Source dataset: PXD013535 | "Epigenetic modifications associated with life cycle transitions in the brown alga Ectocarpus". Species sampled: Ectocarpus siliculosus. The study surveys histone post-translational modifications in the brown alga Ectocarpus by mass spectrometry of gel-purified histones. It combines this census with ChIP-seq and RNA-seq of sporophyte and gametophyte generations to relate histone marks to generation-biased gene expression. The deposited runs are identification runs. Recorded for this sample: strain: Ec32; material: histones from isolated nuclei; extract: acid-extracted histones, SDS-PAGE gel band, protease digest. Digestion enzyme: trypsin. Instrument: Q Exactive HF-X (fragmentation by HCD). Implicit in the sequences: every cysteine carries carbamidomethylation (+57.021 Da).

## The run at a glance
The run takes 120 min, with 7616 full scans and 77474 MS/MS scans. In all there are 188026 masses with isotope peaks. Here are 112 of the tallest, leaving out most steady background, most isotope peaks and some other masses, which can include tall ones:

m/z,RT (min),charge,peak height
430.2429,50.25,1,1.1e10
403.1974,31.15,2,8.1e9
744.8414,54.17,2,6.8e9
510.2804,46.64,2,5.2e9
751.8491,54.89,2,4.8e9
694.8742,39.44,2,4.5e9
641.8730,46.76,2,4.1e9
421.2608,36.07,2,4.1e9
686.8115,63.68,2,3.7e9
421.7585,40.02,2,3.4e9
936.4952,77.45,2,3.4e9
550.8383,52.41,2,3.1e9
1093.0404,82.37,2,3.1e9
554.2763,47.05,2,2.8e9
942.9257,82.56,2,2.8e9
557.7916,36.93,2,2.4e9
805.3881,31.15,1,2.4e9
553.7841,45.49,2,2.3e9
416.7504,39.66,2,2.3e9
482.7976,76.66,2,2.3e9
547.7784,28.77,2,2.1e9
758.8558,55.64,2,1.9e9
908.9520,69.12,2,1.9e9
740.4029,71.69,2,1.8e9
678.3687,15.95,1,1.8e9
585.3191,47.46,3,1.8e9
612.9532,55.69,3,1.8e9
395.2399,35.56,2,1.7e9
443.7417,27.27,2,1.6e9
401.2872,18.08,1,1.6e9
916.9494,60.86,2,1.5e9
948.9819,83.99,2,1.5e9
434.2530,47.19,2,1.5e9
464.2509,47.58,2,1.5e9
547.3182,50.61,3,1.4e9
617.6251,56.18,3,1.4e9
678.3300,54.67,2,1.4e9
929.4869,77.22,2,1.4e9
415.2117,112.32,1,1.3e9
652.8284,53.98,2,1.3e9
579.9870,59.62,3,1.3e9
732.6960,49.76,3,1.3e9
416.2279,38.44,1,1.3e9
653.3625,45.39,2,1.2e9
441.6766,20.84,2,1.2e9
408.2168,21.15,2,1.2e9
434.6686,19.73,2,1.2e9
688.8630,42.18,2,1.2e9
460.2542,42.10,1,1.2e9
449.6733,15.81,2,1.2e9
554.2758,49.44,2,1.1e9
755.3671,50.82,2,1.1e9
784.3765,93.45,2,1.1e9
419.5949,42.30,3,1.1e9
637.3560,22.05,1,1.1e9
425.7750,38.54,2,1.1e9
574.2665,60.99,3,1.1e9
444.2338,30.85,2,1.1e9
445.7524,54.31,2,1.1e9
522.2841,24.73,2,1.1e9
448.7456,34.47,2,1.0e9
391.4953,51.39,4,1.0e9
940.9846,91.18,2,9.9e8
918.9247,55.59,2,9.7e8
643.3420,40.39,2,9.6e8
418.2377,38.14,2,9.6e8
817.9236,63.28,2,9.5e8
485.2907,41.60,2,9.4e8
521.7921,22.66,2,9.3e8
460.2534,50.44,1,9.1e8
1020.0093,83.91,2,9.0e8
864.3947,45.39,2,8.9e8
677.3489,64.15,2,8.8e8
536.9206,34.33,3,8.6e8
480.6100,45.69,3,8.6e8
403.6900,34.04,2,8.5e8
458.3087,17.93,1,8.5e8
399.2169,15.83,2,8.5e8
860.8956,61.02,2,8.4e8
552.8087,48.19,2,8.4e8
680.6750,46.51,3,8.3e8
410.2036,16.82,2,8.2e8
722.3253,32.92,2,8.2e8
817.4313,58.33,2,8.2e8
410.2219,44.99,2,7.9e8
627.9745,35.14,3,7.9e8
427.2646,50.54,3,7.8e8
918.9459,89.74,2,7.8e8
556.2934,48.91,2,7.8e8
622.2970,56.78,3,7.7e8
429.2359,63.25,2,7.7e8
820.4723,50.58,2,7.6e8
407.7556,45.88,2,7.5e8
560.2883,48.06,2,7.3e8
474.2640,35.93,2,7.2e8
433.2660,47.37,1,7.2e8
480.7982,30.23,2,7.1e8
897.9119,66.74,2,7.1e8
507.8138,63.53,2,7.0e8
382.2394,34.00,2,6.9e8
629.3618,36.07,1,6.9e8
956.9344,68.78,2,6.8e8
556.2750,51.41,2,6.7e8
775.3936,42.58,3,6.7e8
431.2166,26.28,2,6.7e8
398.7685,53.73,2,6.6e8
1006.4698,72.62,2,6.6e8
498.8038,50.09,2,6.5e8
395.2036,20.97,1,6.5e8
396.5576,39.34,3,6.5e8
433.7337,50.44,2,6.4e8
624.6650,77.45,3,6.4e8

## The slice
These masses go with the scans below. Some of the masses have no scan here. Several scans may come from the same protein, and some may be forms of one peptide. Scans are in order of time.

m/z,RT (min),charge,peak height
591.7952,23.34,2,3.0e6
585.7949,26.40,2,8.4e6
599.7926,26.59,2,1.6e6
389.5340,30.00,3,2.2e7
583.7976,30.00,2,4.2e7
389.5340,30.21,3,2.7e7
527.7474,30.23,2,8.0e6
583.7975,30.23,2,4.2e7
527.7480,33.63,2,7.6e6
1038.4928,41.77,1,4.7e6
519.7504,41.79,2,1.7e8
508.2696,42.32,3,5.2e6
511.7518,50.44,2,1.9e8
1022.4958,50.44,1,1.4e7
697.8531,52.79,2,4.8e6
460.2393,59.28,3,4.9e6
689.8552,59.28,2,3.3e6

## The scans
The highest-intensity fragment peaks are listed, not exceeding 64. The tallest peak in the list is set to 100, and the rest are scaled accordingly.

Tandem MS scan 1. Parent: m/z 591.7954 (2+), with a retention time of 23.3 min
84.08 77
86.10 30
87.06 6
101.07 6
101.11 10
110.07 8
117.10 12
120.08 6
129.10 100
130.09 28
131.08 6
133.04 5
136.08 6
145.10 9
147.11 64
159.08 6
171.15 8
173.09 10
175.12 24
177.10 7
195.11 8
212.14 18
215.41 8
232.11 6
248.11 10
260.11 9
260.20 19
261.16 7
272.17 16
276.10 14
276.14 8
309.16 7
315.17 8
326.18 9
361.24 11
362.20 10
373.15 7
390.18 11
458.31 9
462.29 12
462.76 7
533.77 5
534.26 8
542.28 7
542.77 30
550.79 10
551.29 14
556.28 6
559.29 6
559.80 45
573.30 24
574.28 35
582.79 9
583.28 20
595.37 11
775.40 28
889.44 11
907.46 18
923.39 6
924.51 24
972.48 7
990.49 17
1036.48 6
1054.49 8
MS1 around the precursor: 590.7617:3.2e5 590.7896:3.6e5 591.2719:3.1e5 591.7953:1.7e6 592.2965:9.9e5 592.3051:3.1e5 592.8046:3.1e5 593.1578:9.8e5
Call: KM(ox)NW(ox)ETTLK
Probability correct: 75%
Other possibilities: another sequence or form (25%)
From: ferredoxin--NADP(+) reductase (Esi_0112_0005, D8LCX8), if the peptide is right
Annotated peaks: y1 147.11; y2 260.20; y3 361.24; y4 462.29; y7 907.46; y8 1054.49; b2 276.14; b3 390.18; b7 923.39; b8 1036.48; y1-H2O 129.10; y1-NH3 130.09; y6-H2O 775.40; y7-H2O 889.44; y8-CH4SO 990.49; b2-CH4SO 212.14; b3-CH4SO 326.18; b3-NH3 373.15; b8-CH4SO 972.48; a1 101.11; precursor-CH4SO²⁺ 559.80; precursor-H2O²⁺ 582.79; precursor-NH3²⁺ 583.28; Imm-K-NH3 84.08; Imm-L/I 86.10; Imm-N 87.06

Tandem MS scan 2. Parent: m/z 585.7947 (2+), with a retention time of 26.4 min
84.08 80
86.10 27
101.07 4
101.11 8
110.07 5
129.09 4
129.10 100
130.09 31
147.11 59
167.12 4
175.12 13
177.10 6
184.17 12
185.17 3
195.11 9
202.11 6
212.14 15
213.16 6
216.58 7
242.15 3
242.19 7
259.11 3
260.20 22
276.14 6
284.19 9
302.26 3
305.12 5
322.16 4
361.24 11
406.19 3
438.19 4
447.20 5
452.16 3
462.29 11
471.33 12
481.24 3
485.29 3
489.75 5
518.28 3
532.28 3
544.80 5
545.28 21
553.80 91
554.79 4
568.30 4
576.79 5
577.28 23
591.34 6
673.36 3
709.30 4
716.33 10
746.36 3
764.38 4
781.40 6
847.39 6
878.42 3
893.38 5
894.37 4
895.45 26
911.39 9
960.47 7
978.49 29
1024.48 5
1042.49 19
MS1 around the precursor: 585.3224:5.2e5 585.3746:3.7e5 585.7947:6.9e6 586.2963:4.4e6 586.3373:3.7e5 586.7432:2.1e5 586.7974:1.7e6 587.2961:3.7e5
Call: KM(ox)NW(kyn)ETTLK
Probability correct: 90%
From: ferredoxin--NADP(+) reductase (Esi_0112_0005, D8LCX8)
Annotated peaks: y1 147.11; y2 260.20; y3 361.24; y4 462.29; y5 591.34; y6 781.40; y7 895.45; y8 1042.49; b2 276.14; b5 709.30; b7 911.39; b8 1024.48; y1-H2O 129.10; y1-NH3 130.09; y2-H2O 242.19; y6-NH3 764.38; y7-NH3 878.42; y8-CH4SO 978.49; b2-CH4SO 212.14; b2-NH3 259.11; b7-CH4SO 847.39; b7-H2O 893.38; b7-NH3 894.37; b7-H2O²⁺ 447.20; b8-CH4SO 960.47; a1 101.11; precursor-CH4SO²⁺ 553.80; precursor-H2O²⁺ 576.79; precursor-NH3²⁺ 577.28; int M(ox)NW(kyn) 452.16; Imm-K-NH3 84.08; Imm-L/I 86.10

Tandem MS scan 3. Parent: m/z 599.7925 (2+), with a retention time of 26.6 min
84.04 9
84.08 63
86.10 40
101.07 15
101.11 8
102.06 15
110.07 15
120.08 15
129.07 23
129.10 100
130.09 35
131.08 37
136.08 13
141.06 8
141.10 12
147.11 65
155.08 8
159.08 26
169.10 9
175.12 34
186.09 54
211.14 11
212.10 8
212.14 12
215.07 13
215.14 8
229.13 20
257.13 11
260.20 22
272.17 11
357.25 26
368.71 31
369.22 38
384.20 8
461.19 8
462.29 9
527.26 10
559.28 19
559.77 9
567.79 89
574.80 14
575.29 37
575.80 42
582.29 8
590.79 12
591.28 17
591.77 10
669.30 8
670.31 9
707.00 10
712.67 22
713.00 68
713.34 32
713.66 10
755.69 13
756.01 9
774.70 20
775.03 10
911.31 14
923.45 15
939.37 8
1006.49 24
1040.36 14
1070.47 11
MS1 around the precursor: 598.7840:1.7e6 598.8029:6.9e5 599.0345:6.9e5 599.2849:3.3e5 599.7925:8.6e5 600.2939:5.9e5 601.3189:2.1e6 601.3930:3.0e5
Against scan 2, this peptide measures about 28.00 Da heavier. The peaks in common include that scan's y1, y2 and y4. Shifted by that mass: scan 2's b7 to 939.37, y7 to 923.45, y8 to 1070.47.
Call: KM(ox)NW(diox)ETTLK
Probability correct: 85%
Other possibilities: another sequence or form (15%)
From: ferredoxin--NADP(+) reductase (Esi_0112_0005, D8LCX8)
Annotated peaks: y1 147.11; y2 260.20; y4 462.29; y7 923.45; y8 1070.47; b7 939.37; y1-H2O 129.10; y1-NH3 130.09; y8-CH4SO 1006.49; b2-CH4SO 212.14; b7-H2O²⁺ 461.19; a1 101.11; precursor-CH4SO²⁺ 567.79; precursor-H2O²⁺ 590.79; precursor-NH3²⁺ 591.28; Imm-E-H2O 84.04; Imm-K-NH3 84.08; Imm-L/I 86.10; Imm-E 102.06

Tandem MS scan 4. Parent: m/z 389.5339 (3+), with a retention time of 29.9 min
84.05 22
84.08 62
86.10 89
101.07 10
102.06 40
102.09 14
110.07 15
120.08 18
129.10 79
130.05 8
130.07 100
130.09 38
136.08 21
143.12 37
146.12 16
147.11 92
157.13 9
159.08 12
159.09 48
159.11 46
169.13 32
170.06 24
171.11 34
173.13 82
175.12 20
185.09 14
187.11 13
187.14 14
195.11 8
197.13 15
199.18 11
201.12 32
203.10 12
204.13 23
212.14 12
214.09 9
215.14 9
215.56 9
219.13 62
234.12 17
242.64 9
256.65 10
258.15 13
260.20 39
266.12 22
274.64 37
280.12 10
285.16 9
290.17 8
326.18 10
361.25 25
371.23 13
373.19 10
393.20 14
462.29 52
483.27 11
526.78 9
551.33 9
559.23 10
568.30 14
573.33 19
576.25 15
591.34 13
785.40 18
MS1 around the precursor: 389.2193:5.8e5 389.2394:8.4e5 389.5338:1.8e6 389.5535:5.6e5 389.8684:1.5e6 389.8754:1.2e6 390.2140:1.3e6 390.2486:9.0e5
Relative to scan 2, the neutral mass is about 3.99 Da lighter. Shared peaks include scan 2's y1, y2, y3, y4 and y5.
Call: KM(ox)NWETTLK
Probability correct: 99%
From: ferredoxin--NADP(+) reductase (Esi_0112_0005, D8LCX8)
Annotated peaks: y1 147.11; y2 260.20; y3 361.25; y4 462.29; y5 591.34; y1-H2O 129.10; y1-NH3 130.09; y5-H2O 573.33; b2-CH4SO 212.14; b3-CH4SO 326.18; b4-NH3 559.23; b4-NH3²⁺ 280.12; Imm-E-H2O 84.05; Imm-K-NH3 84.08; Imm-L/I 86.10; Imm-E 102.06; Imm-W 159.09

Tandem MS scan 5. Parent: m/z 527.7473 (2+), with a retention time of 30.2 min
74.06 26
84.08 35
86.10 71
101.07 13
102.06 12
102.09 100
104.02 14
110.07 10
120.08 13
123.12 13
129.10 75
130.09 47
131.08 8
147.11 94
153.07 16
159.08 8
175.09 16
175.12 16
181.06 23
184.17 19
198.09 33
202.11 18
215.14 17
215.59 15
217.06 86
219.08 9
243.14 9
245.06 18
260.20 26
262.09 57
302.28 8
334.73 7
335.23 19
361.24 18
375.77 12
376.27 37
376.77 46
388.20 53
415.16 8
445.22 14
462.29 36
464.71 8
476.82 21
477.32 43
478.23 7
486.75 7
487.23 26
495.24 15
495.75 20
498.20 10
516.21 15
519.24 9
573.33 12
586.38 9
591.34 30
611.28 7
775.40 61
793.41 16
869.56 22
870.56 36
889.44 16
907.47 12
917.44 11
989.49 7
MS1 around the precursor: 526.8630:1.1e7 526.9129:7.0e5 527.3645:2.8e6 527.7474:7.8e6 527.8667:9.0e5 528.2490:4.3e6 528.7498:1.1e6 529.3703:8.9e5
Against scan 4, this peptide measures about 112.10 Da lighter. Shared peaks include scan 4's y1, y2, y3, y4 and y5.
Call: M(ox)NW(ox)ETTLK
Probability correct: 90%
From: ferredoxin--NADP(+) reductase (Esi_0112_0005, D8LCX8)
Annotated peaks: y1 147.11; y2 260.20; y3 361.24; y4 462.29; y5 591.34; y6 793.41; b2 262.09; y1-H2O 129.10; y1-NH3 130.09; y5-H2O 573.33; y6-H2O 775.40; y6-H2O²⁺ 388.20; y7-H2O 889.44; y7-H2O²⁺ 445.22; b2-CH4SO 198.09; b2-NH3 245.06; precursor-CH4SO²⁺ 495.75; precursor-NH3²⁺ 519.24; Imm-T 74.06; Imm-K-NH3 84.08; Imm-L/I 86.10; Imm-E 102.06

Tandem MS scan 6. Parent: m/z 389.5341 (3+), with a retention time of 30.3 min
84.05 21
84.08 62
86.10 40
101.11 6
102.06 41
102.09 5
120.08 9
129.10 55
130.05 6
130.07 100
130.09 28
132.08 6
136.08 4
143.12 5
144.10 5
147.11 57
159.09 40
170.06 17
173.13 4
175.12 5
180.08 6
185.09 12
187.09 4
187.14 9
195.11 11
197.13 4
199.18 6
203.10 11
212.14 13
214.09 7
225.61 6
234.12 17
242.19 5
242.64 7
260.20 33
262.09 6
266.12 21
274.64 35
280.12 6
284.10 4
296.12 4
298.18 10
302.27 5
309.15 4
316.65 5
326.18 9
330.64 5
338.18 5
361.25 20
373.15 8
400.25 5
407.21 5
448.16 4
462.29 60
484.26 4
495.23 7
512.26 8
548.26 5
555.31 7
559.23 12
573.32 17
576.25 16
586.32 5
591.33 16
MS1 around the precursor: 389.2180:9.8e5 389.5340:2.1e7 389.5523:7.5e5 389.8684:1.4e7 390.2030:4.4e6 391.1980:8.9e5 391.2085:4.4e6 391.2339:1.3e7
The same precursor as scan 4 and at about the same time. The peaks in common include scan 4's y1, y2, y3, y4 and y5.
Call: KM(ox)NWETTLK
Probability correct: 99%
From: ferredoxin--NADP(+) reductase (Esi_0112_0005, D8LCX8)
Annotated peaks: y1 147.11; y2 260.20; y3 361.25; y4 462.29; y5 591.33; b4 576.25; y1-H2O 129.10; y1-NH3 130.09; y2-H2O 242.19; y5-H2O 573.32; b2-CH4SO 212.14; b3-CH4SO 326.18; b3-NH3 373.15; b4-NH3 559.23; b4-NH3²⁺ 280.12; a1 101.11; a4 548.26; Imm-E-H2O 84.05; Imm-K-NH3 84.08; Imm-L/I 86.10; Imm-E 102.06; Imm-W 159.09

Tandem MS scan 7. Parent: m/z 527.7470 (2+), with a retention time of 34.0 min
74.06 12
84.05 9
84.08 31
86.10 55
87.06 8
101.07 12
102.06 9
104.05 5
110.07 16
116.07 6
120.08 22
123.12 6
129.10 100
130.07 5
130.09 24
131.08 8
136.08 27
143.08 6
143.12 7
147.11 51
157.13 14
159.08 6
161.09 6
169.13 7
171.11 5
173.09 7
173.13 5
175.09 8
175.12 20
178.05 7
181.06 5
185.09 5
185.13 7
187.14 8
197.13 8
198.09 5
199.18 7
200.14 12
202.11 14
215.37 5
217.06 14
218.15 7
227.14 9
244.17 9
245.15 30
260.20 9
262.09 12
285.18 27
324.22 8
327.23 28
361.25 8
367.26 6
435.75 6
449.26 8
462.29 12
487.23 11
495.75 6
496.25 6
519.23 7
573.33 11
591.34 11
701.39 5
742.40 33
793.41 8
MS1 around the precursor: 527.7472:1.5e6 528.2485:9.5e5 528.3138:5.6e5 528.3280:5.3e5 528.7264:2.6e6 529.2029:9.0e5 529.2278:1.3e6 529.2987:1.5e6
Same precursor as scan 5, but 4 min later. Recurring here: scan 5's b2, y1, y2, y3, y4, y5 and y6.
Call: M(ox)NW(ox)ETTLK
Probability correct: 90%
From: ferredoxin--NADP(+) reductase (Esi_0112_0005, D8LCX8)
Annotated peaks: y1 147.11; y2 260.20; y3 361.25; y4 462.29; y5 591.34; y6 793.41; b2 262.09; y1-H2O 129.10; y1-NH3 130.09; y5-H2O 573.33; b2-CH4SO 198.09; precursor-CH4SO²⁺ 495.75; Imm-T 74.06; Imm-E-H2O 84.05; Imm-K-NH3 84.08; Imm-L/I 86.10; Imm-N 87.06; Imm-E 102.06; Imm-M 104.05; precursor-CH4SO²⁺ isotope 496.25

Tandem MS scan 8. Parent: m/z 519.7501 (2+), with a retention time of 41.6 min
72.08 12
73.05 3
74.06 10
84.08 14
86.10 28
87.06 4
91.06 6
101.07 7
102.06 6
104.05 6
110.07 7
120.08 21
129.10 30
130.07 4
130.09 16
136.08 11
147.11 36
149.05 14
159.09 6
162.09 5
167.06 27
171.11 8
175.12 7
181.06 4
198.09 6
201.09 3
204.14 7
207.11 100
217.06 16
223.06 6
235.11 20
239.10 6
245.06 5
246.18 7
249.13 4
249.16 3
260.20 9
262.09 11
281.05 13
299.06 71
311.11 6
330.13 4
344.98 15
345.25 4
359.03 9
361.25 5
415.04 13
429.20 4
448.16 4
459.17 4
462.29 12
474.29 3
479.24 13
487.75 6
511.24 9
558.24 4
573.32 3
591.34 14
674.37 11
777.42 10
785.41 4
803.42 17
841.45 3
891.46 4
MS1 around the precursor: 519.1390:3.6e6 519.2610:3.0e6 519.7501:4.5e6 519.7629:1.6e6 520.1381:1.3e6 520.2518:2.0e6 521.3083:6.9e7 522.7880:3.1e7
Compared with scan 7, the neutral mass is about 15.99 Da lighter. The peaks in common include that scan's b2, y1, y2, y3, y4 and y5. Moved by the same mass: that scan's y6 to 777.42.
Call: M(ox)NWETTLK
Probability correct: 99%
From: ferredoxin--NADP(+) reductase (Esi_0112_0005, D8LCX8)
Annotated peaks: y1 147.11; y2 260.20; y3 361.25; y4 462.29; y5 591.34; y6 777.42; y7 891.46; b2 262.09; b3 448.16; y1-H2O 129.10; y1-NH3 130.09; y5-H2O 573.32; b2-CH4SO 198.09; b2-NH3 245.06; precursor-CH4SO²⁺ 487.75; precursor-NH3²⁺ 511.24; Imm-T 74.06; Imm-K-NH3 84.08; Imm-L/I 86.10; Imm-N 87.06; Imm-E 102.06; Imm-M 104.05; Imm-W 159.09
Another precursor seems to contribute: SFEAEEVVK/2 at m/z 519.26, with b2 235.11; y2 246.18; y3 345.25; y4 474.29; y6 674.37; y7 803.42

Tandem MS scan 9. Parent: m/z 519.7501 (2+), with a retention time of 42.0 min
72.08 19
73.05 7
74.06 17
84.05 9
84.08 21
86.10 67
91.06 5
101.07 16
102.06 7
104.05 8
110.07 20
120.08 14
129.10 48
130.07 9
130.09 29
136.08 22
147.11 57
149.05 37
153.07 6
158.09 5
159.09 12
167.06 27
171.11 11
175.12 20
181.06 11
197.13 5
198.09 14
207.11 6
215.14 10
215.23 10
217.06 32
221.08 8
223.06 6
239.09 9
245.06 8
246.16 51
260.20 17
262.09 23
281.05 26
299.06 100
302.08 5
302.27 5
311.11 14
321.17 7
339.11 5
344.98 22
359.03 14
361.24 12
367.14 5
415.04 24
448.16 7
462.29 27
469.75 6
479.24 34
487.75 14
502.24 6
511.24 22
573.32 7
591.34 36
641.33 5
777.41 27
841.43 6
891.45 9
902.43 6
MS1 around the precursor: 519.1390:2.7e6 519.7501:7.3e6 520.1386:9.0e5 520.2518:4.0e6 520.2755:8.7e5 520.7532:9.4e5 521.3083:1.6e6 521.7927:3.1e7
The same precursor as scan 8 and at about the same time. Shared peaks include that scan's b3, y1, y2, y3, y4, y5, y6 and y7.
Call: M(ox)NWETTLK
Probability correct: 99%
From: ferredoxin--NADP(+) reductase (Esi_0112_0005, D8LCX8)
Annotated peaks: y1 147.11; y2 260.20; y3 361.24; y4 462.29; y5 591.34; y6 777.41; y7 891.45; b2 262.09; b3 448.16; y1-H2O 129.10; y1-NH3 130.09; b2-CH4SO 198.09; b2-NH3 245.06; precursor-CH4SO²⁺ 487.75; precursor-NH3²⁺ 511.24; Imm-T 74.06; Imm-E-H2O 84.05; Imm-K-NH3 84.08; Imm-L/I 86.10; Imm-E 102.06; Imm-M 104.05; Imm-W 159.09

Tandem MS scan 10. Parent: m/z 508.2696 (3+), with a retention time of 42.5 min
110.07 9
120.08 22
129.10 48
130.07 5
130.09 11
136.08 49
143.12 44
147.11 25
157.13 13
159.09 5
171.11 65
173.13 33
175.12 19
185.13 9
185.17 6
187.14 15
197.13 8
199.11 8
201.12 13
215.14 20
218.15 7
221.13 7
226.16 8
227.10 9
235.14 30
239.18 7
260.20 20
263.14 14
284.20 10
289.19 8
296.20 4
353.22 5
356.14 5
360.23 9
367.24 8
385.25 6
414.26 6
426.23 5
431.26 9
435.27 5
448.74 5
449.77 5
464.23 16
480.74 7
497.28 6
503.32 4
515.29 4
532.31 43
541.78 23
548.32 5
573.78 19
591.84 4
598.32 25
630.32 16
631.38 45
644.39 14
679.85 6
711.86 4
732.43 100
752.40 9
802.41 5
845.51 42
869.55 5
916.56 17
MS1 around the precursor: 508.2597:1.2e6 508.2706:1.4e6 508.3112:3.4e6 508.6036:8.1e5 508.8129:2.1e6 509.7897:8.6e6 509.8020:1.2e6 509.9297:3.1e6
Call: KM(ox)NWETTLKDLK
Probability correct: 90%
From: ferredoxin--NADP(+) reductase (Esi_0112_0005, D8LCX8)
Annotated peaks: y1 147.11; y2 260.20; y4 503.32; y1-H2O 129.10; y1-NH3 130.09; b11-H2O²⁺ 679.85; Imm-W 159.09
Another precursor seems to contribute: VAITVTAAAAK/2 at m/z 508.31, with b2 171.11; y2 218.15; b3 284.20; y3 289.19; y4 360.23; b4 385.25; y5 431.26; y6 532.31; y7 631.38; y8 732.43; y9 845.51

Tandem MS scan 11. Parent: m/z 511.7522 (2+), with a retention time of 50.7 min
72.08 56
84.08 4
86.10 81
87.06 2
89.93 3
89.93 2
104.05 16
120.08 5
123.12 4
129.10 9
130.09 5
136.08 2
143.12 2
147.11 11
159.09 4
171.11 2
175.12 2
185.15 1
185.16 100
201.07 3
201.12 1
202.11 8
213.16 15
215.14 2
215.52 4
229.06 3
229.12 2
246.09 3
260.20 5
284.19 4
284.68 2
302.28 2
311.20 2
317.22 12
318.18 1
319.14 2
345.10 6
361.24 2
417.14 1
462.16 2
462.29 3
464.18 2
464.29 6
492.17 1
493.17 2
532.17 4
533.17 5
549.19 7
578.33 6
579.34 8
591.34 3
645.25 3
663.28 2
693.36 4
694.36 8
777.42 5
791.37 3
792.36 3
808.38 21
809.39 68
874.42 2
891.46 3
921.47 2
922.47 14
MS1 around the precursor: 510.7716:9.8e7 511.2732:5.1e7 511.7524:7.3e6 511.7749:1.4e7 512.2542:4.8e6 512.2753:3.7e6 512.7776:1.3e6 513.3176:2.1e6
Against scan 8, the neutral mass is about 16.00 Da lighter. Recurring here: that scan's y1, y2, y3, y4, y5, y6 and y7. Shifted by that mass: scan 8's b2 to 246.09.
Call: MNWETTLK
Probability correct: 99%
From: ferredoxin--NADP(+) reductase (Esi_0112_0005, D8LCX8)
Annotated peaks: y1 147.11; y2 260.20; y3 361.24; y4 462.29; y5 591.34; y6 777.42; y7 891.46; b2 246.09; y1-H2O 129.10; y1-NH3 130.09; b2-NH3 229.06; Imm-K-NH3 84.08; Imm-L/I 86.10; Imm-N 87.06; Imm-M 104.05; Imm-W 159.09
Another precursor seems to contribute: VINDNFGIK/2 at m/z 510.28, with b2 213.16; y3 317.22; y4 464.29; y5 578.33; y6 693.36

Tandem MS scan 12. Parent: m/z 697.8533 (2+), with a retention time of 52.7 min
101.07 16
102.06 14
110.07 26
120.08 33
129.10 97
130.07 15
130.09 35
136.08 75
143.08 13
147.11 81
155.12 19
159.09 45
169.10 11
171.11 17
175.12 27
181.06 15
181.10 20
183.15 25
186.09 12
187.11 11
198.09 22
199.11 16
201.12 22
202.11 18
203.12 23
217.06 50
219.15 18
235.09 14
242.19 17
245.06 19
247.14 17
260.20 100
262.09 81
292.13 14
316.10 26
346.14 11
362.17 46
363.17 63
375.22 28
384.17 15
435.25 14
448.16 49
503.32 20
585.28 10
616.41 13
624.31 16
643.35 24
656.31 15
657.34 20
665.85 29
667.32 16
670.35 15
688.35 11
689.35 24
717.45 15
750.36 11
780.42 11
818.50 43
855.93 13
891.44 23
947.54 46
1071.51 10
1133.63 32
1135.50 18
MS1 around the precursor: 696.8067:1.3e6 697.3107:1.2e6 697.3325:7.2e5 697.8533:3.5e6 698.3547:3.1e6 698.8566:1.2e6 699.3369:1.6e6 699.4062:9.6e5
Compared with scan 10, this peptide measures about 128.09 Da lighter. Recurring here: that scan's y1, y2 and y4.
Call: M(ox)NWETTLKDLK
Probability correct: 99%
From: ferredoxin--NADP(+) reductase (Esi_0112_0005, D8LCX8)
Annotated peaks: y1 147.11; y2 260.20; y3 375.22; y4 503.32; y5 616.41; y6 717.45; y7 818.50; y8 947.54; y9 1133.63; b2 262.09; b3 448.16; b9 1135.50; y1-H2O 129.10; y1-NH3 130.09; y2-H2O 242.19; b2-CH4SO 198.09; b2-NH3 245.06; b3-CH4SO 384.17; b9-CH4SO 1071.51; precursor-CH4SO²⁺ 665.85; precursor-NH3²⁺ 689.35; Imm-E 102.06; Imm-W 159.09

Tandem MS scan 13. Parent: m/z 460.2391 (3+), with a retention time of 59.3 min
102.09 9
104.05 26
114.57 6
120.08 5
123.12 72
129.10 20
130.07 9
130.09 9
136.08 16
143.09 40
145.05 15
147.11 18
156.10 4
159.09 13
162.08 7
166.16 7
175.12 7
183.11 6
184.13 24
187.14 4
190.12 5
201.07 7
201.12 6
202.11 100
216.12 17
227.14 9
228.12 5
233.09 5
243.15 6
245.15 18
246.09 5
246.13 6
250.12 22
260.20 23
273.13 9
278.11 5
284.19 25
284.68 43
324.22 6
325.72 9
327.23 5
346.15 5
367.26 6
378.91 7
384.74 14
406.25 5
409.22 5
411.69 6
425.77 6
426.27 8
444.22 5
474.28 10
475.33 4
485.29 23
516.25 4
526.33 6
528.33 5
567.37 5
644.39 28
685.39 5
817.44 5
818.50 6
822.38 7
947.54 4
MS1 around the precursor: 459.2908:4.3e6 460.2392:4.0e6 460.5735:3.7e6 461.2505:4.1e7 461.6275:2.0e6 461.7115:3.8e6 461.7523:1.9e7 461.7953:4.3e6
Relative to scan 12, this peptide measures about 16.00 Da lighter. Recurring here: that scan's y1, y2, y7 and y8. Moved by the same mass: scan 12's b2 to 246.09.
Call: MNWETTLKDLK
Probability correct: 90%
From: ferredoxin--NADP(+) reductase (Esi_0112_0005, D8LCX8)
Annotated peaks: y1 147.11; y2 260.20; y7 818.50; y8 947.54; y8²⁺ 474.28; b2 246.09; y1-H2O 129.10; y1-NH3 130.09; Imm-M 104.05; Imm-W 159.09

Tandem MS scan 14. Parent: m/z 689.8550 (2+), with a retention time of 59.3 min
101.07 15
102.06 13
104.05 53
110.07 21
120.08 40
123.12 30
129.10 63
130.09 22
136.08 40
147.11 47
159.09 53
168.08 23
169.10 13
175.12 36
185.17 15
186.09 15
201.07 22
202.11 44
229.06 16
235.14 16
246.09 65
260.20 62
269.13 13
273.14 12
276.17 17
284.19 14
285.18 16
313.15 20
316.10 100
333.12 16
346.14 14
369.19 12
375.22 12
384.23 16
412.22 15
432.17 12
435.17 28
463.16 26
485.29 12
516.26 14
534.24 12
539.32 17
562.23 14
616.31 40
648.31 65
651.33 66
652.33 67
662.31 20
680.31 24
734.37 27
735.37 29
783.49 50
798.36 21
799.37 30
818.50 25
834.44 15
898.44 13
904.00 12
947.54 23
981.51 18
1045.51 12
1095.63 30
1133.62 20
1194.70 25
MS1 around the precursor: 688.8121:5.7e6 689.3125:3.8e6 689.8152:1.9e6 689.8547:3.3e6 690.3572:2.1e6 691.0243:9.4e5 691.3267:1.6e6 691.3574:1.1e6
Same neutral mass as scan 13, at another charge and at about the same time. Shared peaks include scan 13's b2, y1, y2, y7 and y8.
Call: MNWETTLKDLK
Probability correct: 99%
From: ferredoxin--NADP(+) reductase (Esi_0112_0005, D8LCX8)
Annotated peaks: y1 147.11; y2 260.20; y3 375.22; y7 818.50; y8 947.54; y9 1133.62; b2 246.09; b3 432.17; y1-H2O 129.10; y1-NH3 130.09; b2-NH3 229.06; Imm-E 102.06; Imm-M 104.05; Imm-W 159.09

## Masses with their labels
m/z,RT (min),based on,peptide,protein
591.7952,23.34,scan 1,KM(ox)NW(ox)ETTLK (uncertain),"ferredoxin--NADP(+) reductase (D8LCX8), if the peptide is right"
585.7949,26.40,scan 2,KM(ox)NW(kyn)ETTLK,ferredoxin--NADP(+) reductase (D8LCX8)
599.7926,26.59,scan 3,KM(ox)NW(diox)ETTLK,ferredoxin--NADP(+) reductase (D8LCX8)
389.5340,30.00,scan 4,KM(ox)NWETTLK,ferredoxin--NADP(+) reductase (D8LCX8)
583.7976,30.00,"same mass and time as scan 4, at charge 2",KM(ox)NWETTLK,ferredoxin--NADP(+) reductase (D8LCX8)
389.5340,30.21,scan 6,KM(ox)NWETTLK,ferredoxin--NADP(+) reductase (D8LCX8)
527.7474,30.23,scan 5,M(ox)NW(ox)ETTLK,ferredoxin--NADP(+) reductase (D8LCX8)
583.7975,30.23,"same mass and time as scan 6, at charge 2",KM(ox)NWETTLK,ferredoxin--NADP(+) reductase (D8LCX8)
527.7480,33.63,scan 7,M(ox)NW(ox)ETTLK,ferredoxin--NADP(+) reductase (D8LCX8)
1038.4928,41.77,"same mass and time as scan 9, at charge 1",M(ox)NWETTLK,ferredoxin--NADP(+) reductase (D8LCX8)
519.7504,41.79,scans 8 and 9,M(ox)NWETTLK,ferredoxin--NADP(+) reductase (D8LCX8)
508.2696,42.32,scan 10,KM(ox)NWETTLKDLK,ferredoxin--NADP(+) reductase (D8LCX8)
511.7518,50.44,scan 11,MNWETTLK,ferredoxin--NADP(+) reductase (D8LCX8)
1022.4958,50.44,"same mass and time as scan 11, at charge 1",MNWETTLK,ferredoxin--NADP(+) reductase (D8LCX8)
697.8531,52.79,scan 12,M(ox)NWETTLKDLK,ferredoxin--NADP(+) reductase (D8LCX8)
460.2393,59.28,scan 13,MNWETTLKDLK,ferredoxin--NADP(+) reductase (D8LCX8)
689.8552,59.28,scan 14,MNWETTLKDLK,ferredoxin--NADP(+) reductase (D8LCX8)

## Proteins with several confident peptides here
- Scans 2, 3, 4, 5, 6, 7, 8, 9, 10, 11, 12, 13 and 14: 4 peptides of ferredoxin--NADP(+) reductase (Esi_0112_0005, D8LCX8). These scans cover residues 364-375 of its 414 residues. Scan 1 may belong here too.